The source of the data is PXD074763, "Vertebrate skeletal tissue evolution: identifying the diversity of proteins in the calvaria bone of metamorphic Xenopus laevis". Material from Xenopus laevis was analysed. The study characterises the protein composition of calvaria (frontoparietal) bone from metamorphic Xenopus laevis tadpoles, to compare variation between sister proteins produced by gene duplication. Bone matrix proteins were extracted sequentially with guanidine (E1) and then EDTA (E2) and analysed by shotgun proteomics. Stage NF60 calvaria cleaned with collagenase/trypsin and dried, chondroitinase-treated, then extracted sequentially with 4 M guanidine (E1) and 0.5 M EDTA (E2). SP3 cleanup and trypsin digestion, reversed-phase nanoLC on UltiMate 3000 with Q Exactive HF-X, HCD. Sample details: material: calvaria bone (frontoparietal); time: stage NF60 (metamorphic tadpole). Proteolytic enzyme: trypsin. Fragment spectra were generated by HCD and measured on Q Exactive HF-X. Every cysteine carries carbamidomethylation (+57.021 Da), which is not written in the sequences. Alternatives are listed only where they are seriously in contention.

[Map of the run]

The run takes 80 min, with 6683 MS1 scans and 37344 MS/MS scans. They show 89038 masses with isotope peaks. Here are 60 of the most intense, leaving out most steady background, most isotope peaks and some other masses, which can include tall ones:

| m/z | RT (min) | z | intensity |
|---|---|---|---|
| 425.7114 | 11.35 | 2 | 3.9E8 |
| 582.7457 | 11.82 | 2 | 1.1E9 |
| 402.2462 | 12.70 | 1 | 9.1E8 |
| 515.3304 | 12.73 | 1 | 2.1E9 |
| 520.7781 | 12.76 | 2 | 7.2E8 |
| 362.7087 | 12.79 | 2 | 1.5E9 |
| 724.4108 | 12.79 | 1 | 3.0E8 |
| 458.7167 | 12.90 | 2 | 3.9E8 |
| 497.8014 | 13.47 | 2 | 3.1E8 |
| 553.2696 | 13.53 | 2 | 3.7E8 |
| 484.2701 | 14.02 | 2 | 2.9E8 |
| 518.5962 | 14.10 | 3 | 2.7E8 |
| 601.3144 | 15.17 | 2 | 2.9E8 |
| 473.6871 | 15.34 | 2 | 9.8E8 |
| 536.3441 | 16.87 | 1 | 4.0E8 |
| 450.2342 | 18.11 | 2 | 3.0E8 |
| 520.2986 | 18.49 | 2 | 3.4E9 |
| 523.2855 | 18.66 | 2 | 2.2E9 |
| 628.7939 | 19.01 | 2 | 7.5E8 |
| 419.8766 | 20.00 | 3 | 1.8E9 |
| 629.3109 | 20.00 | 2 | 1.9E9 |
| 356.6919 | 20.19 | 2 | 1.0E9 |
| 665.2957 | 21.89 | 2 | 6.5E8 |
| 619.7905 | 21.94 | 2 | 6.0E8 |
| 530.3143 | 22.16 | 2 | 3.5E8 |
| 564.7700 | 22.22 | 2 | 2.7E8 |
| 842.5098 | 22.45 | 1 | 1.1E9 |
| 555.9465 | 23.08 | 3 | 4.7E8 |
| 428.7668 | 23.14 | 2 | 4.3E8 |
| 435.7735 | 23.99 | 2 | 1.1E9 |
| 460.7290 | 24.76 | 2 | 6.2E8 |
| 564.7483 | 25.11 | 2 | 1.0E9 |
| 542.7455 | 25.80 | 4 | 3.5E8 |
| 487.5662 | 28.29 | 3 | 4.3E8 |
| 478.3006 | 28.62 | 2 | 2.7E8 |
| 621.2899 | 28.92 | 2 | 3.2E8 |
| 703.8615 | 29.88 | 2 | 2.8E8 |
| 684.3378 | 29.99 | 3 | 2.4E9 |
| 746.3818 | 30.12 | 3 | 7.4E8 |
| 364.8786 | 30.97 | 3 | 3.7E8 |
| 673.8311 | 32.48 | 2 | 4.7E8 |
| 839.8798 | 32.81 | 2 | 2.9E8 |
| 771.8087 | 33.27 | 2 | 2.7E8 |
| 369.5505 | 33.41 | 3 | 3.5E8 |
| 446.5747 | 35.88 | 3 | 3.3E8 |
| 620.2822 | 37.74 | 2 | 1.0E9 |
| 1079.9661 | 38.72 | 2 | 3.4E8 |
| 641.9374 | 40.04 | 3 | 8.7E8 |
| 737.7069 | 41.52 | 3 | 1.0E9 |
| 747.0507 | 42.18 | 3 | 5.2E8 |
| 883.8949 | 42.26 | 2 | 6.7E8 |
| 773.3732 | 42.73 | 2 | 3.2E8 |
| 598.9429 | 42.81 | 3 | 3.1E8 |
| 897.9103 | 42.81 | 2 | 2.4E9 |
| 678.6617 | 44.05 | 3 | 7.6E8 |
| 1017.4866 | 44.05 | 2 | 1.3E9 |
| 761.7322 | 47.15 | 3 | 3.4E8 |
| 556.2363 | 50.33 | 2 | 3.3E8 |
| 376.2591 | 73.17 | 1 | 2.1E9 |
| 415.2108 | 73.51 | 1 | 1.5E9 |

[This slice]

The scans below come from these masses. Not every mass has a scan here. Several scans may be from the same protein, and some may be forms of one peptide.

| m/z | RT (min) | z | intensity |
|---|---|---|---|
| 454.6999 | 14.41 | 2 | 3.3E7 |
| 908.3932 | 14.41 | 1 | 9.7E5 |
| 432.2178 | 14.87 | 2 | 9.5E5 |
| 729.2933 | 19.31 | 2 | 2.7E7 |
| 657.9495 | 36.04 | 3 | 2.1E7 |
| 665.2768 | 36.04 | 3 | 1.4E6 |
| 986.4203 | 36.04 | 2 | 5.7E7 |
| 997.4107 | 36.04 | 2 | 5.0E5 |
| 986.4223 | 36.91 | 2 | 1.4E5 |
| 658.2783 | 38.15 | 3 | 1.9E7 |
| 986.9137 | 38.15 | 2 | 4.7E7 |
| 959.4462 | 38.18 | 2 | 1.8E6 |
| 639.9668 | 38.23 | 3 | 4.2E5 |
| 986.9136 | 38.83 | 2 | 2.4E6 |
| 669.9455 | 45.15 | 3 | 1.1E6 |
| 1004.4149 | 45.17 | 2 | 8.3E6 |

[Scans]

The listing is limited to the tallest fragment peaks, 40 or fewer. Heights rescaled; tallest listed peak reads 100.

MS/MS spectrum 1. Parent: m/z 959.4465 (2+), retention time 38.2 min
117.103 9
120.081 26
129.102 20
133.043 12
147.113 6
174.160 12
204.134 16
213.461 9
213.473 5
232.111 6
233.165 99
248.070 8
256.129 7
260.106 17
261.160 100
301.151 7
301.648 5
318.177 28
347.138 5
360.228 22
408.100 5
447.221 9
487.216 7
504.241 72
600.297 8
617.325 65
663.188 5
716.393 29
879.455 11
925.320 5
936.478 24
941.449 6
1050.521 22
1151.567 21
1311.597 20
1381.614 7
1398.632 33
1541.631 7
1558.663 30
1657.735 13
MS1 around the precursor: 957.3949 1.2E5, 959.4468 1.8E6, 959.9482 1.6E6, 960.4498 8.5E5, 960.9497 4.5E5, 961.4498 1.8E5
Rank 1: FIVCSCTNGYVLGENGK
Confidence: 0.99
From: coagulation factor Xa (f10.L, Q6PAG2)
Explained peaks:
- y1, 147.11
- y2, 204.13
- y3, 318.18
- y4, 447.22
- y5, 504.24
- y6, 617.33
- y7, 716.39
- y8, 879.46
- y9, 936.48
- y10, 1050.52
- y11, 1151.57
- y12, 1311.60
- y13, 1398.63
- y14, 1558.66
- y15, 1657.74
- b2, 261.16
- b3, 360.23
- y1-H2O, 129.10
- y3-NH3, 301.15
- y5-NH3, 487.22
- y6-NH3, 600.30
- y13-NH3, 1381.61
- y14-NH3, 1541.63
- a2, 233.17
- internal VC-CO, 232.11
- internal CS, 248.07
- internal VC, 260.11
- internal VCS, 347.14
- internal CSC, 408.10
- imm. F, 120.08
- imm. C(cam), 133.04

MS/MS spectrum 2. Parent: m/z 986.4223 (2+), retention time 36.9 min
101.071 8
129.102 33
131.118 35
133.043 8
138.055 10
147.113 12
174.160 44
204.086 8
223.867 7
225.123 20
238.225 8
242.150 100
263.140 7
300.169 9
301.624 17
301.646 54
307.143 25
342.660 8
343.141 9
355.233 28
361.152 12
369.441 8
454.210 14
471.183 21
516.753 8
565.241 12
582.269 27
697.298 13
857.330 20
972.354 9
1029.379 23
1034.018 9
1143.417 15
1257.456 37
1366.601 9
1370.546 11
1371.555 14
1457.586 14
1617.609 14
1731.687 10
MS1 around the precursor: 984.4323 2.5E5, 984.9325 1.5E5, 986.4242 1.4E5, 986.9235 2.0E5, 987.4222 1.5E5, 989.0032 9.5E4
Rank 1: LQLCSLNNGDCDQFCK
Confidence: 0.99
From: coagulation factor Xa (f10.L, Q6PAG2)
Explained peaks:
- y1, 147.11
- y2, 307.14
- y3, 454.21
- y4, 582.27
- y5, 697.30
- y6, 857.33
- y7, 972.35
- y8, 1029.38
- y9, 1143.42
- y10, 1257.46
- y11, 1370.55
- y12, 1457.59
- y13, 1617.61
- b2, 242.15
- b3, 355.23
- y1-H2O, 129.10
- y4-NH3, 565.24
- b2-NH3, 225.12
- internal LCS-H2O, 343.14
- internal LCS, 361.15
- imm. Q, 101.07
- imm. C(cam), 133.04
- y11 M+1, 1371.56

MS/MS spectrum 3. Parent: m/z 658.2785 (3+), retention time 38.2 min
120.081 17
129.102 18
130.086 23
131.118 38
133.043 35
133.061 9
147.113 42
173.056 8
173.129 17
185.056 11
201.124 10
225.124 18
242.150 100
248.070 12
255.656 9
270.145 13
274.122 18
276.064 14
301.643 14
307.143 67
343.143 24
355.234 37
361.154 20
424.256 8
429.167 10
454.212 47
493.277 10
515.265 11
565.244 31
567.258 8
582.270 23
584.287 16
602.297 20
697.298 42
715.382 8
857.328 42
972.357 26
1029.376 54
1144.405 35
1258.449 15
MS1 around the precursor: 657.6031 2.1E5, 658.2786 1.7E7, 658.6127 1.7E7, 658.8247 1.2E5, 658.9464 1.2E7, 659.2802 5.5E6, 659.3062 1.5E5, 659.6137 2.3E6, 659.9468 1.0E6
Compared with scan 2, this peptide measures about 0.98 Da heavier. The peaks in common include that scan's y1, y2, y3, y4, y5, y6, y7 and y8. Moved by the same mass: scan 2's y9 to 1144.41, y10 to 1258.45.
Rank 1: LQLCSLNN[+0.9840]GDCDQFCK
Confidence: 0.98
From: coagulation factor Xa (f10.L, Q6PAG2)
Explained peaks:
- y1, 147.11
- y2, 307.14
- y3, 454.21
- y4, 582.27
- y5, 697.30
- y6, 857.33
- y6++, 429.17
- y7, 972.36
- y8, 1029.38
- y9, 1144.41
- y10, 1258.45
- b2, 242.15
- b3, 355.23
- b4, 515.27
- b5, 602.30
- b6, 715.38
- y1-H2O, 129.10
- y1-NH3, 130.09
- y4-NH3, 565.24
- b2-NH3, 225.12
- b5-H2O, 584.29
- internal N[+0.9840]G, 173.06
- internal SL-CO, 173.13
- internal SL, 201.12
- internal CS, 248.07
- internal LC, 274.12
- internal DC, 276.06
- internal LCS-H2O, 343.14
- internal LCS, 361.15
- imm. F, 120.08
- imm. C(cam), 133.04

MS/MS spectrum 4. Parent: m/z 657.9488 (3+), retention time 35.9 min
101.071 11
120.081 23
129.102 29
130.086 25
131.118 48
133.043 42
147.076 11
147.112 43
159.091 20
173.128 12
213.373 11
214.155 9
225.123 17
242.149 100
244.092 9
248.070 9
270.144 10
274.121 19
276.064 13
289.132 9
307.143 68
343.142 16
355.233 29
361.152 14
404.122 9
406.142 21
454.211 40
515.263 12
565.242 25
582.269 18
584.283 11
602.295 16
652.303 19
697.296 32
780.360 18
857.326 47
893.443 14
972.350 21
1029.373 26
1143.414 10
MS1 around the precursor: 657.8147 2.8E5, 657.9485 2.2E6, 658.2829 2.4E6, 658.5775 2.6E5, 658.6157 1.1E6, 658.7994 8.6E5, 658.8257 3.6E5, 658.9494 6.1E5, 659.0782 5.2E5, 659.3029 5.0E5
The same neutral mass as scan 2, at another charge. Recurring here: scan 2's y2, y3, y4, y5, y6, y7, y8 and y9.
Rank 1: LQLCSLNNGDCDQFCK
Confidence: 0.99
From: coagulation factor Xa (f10.L, Q6PAG2)
Explained peaks:
- y1, 147.11
- y2, 307.14
- y3, 454.21
- y4, 582.27
- y5, 697.30
- y6, 857.33
- y7, 972.35
- y8, 1029.37
- y9, 1143.41
- b2, 242.15
- b3, 355.23
- b4, 515.26
- b5, 602.30
- y1-H2O, 129.10
- y1-NH3, 130.09
- y2-H2O, 289.13
- y4-NH3, 565.24
- b2-NH3, 225.12
- b5-H2O, 584.28
- a2, 214.16
- internal DQ, 244.09
- internal CS, 248.07
- internal LC, 274.12
- internal DC, 276.06
- internal LCS-H2O, 343.14
- internal LCS, 361.15
- internal CDQ, 404.12
- imm. Q, 101.07
- imm. F, 120.08
- imm. C(cam), 133.04

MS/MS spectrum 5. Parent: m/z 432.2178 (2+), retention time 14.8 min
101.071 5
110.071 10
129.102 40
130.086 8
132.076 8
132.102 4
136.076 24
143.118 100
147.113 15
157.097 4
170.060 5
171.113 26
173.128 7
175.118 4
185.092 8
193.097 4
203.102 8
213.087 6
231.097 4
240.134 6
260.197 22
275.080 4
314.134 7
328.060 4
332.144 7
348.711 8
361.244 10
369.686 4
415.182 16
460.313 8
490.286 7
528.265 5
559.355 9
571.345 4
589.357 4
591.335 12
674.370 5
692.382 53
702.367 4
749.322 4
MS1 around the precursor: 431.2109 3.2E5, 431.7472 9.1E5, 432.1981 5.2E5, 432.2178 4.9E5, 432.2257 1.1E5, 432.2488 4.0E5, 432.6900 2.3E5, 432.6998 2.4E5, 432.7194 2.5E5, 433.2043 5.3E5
Rank 1: NCETVKL
Confidence: 0.60
Other possibilities: NCTLDLK [0.10]
More than one sequence is compatible with the scan.
From: coagulation factor Xa (f10.L, Q6PAG2), if the peptide is right
Explained peaks for the leading candidate:
- y1, 132.10
- y2, 260.20
- y4, 460.31
- y5, 589.36
- b2, 275.08
- y5-H2O, 571.35

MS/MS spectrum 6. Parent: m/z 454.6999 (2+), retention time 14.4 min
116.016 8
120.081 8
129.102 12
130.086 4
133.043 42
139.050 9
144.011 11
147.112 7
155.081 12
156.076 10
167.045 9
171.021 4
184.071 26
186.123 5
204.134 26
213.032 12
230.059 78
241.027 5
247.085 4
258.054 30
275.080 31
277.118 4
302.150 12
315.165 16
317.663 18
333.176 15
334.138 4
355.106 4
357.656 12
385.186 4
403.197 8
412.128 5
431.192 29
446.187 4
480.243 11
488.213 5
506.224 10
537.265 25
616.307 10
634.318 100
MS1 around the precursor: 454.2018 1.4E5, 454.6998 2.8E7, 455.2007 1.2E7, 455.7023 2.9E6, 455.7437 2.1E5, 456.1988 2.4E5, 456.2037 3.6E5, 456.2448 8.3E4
Rank 1: CNPGFEGK
Confidence: 0.99
From: coagulation factor Xa (f10.L, Q6PAG2)
Explained peaks:
- y1, 147.11
- y2, 204.13
- y3, 333.18
- y4, 480.24
- y5, 537.27
- y6, 634.32
- y6++, 317.66
- b2, 275.08
- y1-H2O, 129.10
- y1-NH3, 130.09
- y2-H2O, 186.12
- y3-H2O, 315.17
- y6-H2O, 616.31
- b2-NH3, 258.05
- b3-NH3, 355.11
- b4-NH3, 412.13
- a1, 133.04
- a2, 247.09
- precursor-NH3++, 446.19
- internal PG, 155.08
- internal FE, 277.12
- internal PGF, 302.15
- internal GFE, 334.14
- internal PGFE, 431.19
- internal PGFEG, 488.21
- imm. F, 120.08

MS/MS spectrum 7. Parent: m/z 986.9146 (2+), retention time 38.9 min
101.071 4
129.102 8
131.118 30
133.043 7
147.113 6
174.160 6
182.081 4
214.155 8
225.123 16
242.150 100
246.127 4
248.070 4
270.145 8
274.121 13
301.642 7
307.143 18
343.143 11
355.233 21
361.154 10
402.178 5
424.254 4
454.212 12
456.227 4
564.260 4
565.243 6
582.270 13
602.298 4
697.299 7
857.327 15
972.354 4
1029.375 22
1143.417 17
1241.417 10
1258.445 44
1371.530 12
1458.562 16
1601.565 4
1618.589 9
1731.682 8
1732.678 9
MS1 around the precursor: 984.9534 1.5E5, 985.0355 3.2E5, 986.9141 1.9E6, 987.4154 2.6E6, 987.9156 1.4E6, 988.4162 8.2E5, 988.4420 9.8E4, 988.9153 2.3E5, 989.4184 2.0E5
Same neutral mass as scan 3, in a different charge state. A modification may sit on another residue here, which would move the fragments between the two sites. Recurring here: scan 3's y2, y3, y4, y5, y6, y7, y8 and y10.
Rank 1: LQLCSLN[+0.9840]NGDCDQFCK
Confidence: 0.80
Other possibilities: LQLCSLNN[+0.9840]GDCDQFCK [0.20]
Too few site-determining ions to place the modification firmly.
From: coagulation factor Xa (f10.L, Q6PAG2)
Explained peaks for the leading candidate:
- y1, 147.11
- y2, 307.14
- y3, 454.21
- y4, 582.27
- y5, 697.30
- y6, 857.33
- y7, 972.35
- y8, 1029.38
- y9, 1143.42
- y10, 1258.45
- y11, 1371.53
- y12, 1458.56
- y13, 1618.59
- y14, 1731.68
- b2, 242.15
- b3, 355.23
- b5, 602.30
- y1-H2O, 129.10
- y4-H2O, 564.26
- y4-NH3, 565.24
- y10-NH3, 1241.42
- y13-NH3, 1601.57
- b2-NH3, 225.12
- a2, 214.16
- internal LC-CO, 246.13
- internal CS, 248.07
- internal LC, 274.12
- internal LCS-H2O, 343.14
- internal LCS, 361.15
- internal QLC, 402.18
- imm. Q, 101.07
- imm. C(cam), 133.04
- y14 M+1, 1732.68

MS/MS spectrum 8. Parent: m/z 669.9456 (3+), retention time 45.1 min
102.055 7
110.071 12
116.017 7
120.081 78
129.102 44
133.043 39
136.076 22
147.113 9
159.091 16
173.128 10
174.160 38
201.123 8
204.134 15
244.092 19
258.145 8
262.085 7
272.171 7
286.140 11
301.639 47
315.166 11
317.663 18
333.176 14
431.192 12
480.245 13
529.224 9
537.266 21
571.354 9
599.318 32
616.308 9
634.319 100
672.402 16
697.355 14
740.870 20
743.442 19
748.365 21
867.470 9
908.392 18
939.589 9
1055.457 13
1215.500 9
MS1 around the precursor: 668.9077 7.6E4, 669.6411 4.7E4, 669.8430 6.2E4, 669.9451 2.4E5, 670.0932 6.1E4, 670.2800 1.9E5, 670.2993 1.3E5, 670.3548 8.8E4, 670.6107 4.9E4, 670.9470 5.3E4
Against scan 6, this peptide measures about 1099.43 Da heavier. The peaks in common include scan 6's y1, y2, y3, y4, y5, y6 and y6++.
Rank 1: DGINEYTCFCNPGFEGK
Confidence: 0.99
From: coagulation factor Xa (f10.L, Q6PAG2)
Explained peaks:
- y1, 147.11
- y2, 204.13
- y3, 333.18
- y4, 480.25
- y5, 537.27
- y6, 634.32
- y6++, 317.66
- y7, 748.37
- y8, 908.39
- y9, 1055.46
- y10, 1215.50
- b3, 286.14
- b5, 529.22
- y1-H2O, 129.10
- y3-H2O, 315.17
- y6-H2O, 616.31
- a3, 258.15
- internal NE, 244.09
- internal TC, 262.09
- internal PGFE, 431.19
- imm. E, 102.06
- imm. F, 120.08
- imm. C(cam), 133.04
- imm. Y, 136.08

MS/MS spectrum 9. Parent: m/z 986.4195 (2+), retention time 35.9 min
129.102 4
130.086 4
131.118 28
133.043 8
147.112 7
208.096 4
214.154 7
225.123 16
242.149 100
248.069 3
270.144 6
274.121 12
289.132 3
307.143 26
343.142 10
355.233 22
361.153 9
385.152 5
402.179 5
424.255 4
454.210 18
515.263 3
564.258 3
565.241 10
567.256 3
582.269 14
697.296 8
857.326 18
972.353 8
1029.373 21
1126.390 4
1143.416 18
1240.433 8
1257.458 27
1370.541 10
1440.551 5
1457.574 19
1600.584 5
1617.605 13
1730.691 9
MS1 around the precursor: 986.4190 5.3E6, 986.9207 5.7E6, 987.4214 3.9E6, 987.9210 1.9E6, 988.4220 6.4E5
The same neutral mass as scan 4, at another charge and at about the same time. Shared peaks include scan 4's y2, y3, y4, y5, y6, y7, y8 and y9.
Rank 1: LQLCSLNNGDCDQFCK
Confidence: 0.99
From: coagulation factor Xa (f10.L, Q6PAG2)
Explained peaks:
- y1, 147.11
- y2, 307.14
- y3, 454.21
- y4, 582.27
- y5, 697.30
- y6, 857.33
- y7, 972.35
- y8, 1029.37
- y9, 1143.42
- y10, 1257.46
- y11, 1370.54
- y12, 1457.57
- y13, 1617.61
- y14, 1730.69
- b2, 242.15
- b3, 355.23
- b4, 515.26
- y1-H2O, 129.10
- y1-NH3, 130.09
- y2-H2O, 289.13
- y4-H2O, 564.26
- y4-NH3, 565.24
- y9-NH3, 1126.39
- y10-NH3, 1240.43
- y12-NH3, 1440.55
- y13-NH3, 1600.58
- b2-NH3, 225.12
- a2, 214.15
- internal CS, 248.07
- internal LC, 274.12
- internal LCS-H2O, 343.14
- internal LCS, 361.15
- internal QLC, 402.18
- imm. C(cam), 133.04

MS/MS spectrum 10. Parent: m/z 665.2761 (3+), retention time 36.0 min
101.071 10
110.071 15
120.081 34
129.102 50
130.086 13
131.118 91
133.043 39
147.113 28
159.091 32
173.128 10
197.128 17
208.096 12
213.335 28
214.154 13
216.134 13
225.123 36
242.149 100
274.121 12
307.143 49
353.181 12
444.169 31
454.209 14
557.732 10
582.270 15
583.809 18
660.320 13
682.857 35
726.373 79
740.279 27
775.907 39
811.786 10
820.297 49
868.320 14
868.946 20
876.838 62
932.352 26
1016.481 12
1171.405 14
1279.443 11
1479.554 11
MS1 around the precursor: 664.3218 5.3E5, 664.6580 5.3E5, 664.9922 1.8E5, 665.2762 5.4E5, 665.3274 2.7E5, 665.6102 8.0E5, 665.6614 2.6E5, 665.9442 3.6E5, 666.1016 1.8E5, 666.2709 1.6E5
Relative to scan 2, this peptide measures about 21.98 Da heavier. The peaks in common include that scan's b2, y1, y2, y3 and y4. Shifted by that mass: scan 2's y10 to 1279.44, y12 to 1479.55.
Rank 1: LQLCSLNNGDCDQFCK and a sodium ion in place of a proton (+21.982 Da), position not fixed by the fragments
Confidence: 0.90
From: coagulation factor Xa (f10.L, Q6PAG2)
Explained peaks:
- y1, 147.11
- y2, 307.14
- y3, 454.21
- y4, 582.27
- y10, 1279.44
- y12, 1479.55
- y12++, 740.28
- y13++, 820.30
- y14++, 876.84
- b2, 242.15
- y1-H2O, 129.10
- y1-NH3, 130.09
- y13-NH3++, 811.79
- y14-NH3++, 868.32
- y15-NH3++, 932.35
- b2-NH3, 225.12
- a2, 214.15
- internal LC, 274.12
- imm. Q, 101.07
- imm. F, 120.08
- imm. C(cam), 133.04

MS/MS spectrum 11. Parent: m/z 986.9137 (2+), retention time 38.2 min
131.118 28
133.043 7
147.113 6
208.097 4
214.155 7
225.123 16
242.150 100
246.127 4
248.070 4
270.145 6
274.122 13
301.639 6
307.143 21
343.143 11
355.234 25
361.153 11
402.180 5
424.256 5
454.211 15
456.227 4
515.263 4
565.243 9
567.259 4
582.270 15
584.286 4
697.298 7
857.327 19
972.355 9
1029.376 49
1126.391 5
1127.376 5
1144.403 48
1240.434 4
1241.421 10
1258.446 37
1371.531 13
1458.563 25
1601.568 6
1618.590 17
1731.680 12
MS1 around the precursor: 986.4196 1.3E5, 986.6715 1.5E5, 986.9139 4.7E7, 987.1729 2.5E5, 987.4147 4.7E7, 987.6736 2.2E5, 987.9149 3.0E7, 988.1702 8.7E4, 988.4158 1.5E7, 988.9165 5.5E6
The same neutral mass as scan 3, at another charge and at about the same time. Shared peaks include that scan's y3, y4, y5, y6, y7, y8, y9 and y10.
Rank 1: LQLCSLNN[+0.9840]GDCDQFCK
Confidence: 0.99
From: coagulation factor Xa (f10.L, Q6PAG2)
Explained peaks:
- y1, 147.11
- y2, 307.14
- y3, 454.21
- y4, 582.27
- y5, 697.30
- y6, 857.33
- y7, 972.36
- y8, 1029.38
- y9, 1144.40
- y10, 1258.45
- y11, 1371.53
- y12, 1458.56
- y13, 1618.59
- y14, 1731.68
- b2, 242.15
- b3, 355.23
- b4, 515.26
- y4-NH3, 565.24
- y9-H2O, 1126.39
- y9-NH3, 1127.38
- y10-H2O, 1240.43
- y10-NH3, 1241.42
- y13-NH3, 1601.57
- b2-NH3, 225.12
- b5-H2O, 584.29
- a2, 214.16
- internal LC-CO, 246.13
- internal CS, 248.07
- internal LC, 274.12
- internal LCS-H2O, 343.14
- internal LCS, 361.15
- internal QLC, 402.18
- imm. C(cam), 133.04

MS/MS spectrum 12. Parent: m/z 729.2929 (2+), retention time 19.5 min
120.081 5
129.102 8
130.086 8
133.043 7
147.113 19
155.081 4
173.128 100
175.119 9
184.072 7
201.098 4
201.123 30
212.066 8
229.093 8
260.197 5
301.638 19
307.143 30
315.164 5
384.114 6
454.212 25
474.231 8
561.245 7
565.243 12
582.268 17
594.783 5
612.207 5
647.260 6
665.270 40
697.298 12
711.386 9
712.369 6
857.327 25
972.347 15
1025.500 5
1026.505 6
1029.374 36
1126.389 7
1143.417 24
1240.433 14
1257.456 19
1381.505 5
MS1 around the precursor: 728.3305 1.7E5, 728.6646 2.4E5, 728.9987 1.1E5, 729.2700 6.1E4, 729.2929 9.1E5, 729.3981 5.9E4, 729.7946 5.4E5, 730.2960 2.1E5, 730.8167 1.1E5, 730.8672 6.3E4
Relative to scan 9, this peptide measures about 514.25 Da lighter. Recurring here: scan 9's y3, y4, y5, y6, y7, y8, y9 and y10.
Rank 1: SLNNGDCDQFCK
Confidence: 0.99
From: coagulation factor Xa (f10.L, Q6PAG2)
Explained peaks:
- y1, 147.11
- y2, 307.14
- y3, 454.21
- y4, 582.27
- y5, 697.30
- y6, 857.33
- y7, 972.35
- y8, 1029.37
- y9, 1143.42
- y10, 1257.46
- b2, 201.12
- b3, 315.16
- y1-H2O, 129.10
- y1-NH3, 130.09
- y4-NH3, 565.24
- y9-NH3, 1126.39
- y10-NH3, 1240.43
- a2, 173.13
- internal NN-CO, 201.10
- internal NN, 229.09
- imm. F, 120.08
- imm. C(cam), 133.04

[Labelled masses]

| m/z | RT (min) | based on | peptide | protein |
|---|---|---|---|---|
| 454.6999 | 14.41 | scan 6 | CNPGFEGK | f10.L |
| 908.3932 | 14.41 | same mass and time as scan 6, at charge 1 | CNPGFEGK | f10.L |
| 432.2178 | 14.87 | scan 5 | NCETVKL (uncertain) | f10.L, if the peptide is right |
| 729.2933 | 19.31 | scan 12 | SLNNGDCDQFCK | f10.L |
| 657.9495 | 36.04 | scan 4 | LQLCSLNNGDCDQFCK | f10.L |
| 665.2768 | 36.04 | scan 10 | LQLCSLNNGDCDQFCK with a sodium ion in place of a proton (+21.982 Da) (unlocalised) | f10.L |
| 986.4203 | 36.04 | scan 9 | LQLCSLNNGDCDQFCK | f10.L |
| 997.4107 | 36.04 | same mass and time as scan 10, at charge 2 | LQLCSLNNGDCDQFCK, carrying a sodium ion in place of a proton (+21.982 Da) at an undetermined site | f10.L |
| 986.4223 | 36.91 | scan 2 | LQLCSLNNGDCDQFCK | f10.L |
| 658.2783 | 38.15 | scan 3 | LQLCSLNN[+0.9840]GDCDQFCK | f10.L |
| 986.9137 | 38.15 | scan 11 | LQLCSLNN[+0.9840]GDCDQFCK | f10.L |
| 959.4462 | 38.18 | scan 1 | FIVCSCTNGYVLGENGK | f10.L |
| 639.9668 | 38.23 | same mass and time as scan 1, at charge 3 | FIVCSCTNGYVLGENGK | f10.L |
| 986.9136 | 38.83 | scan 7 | LQLCSLN[+0.9840]NGDCDQFCK (site uncertain) | f10.L |
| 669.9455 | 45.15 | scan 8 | DGINEYTCFCNPGFEGK | f10.L |
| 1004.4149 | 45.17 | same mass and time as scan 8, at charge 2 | DGINEYTCFCNPGFEGK | f10.L |

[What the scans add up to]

- Scans 1, 2, 3, 4, 6, 7, 8, 9, 10, 11 and 12: 5 peptides of coagulation factor Xa (f10.L, Q6PAG2). These scans cover residues 102-118, 125-140 and 145-161 of its 462 residues. Scan 5 may belong here too.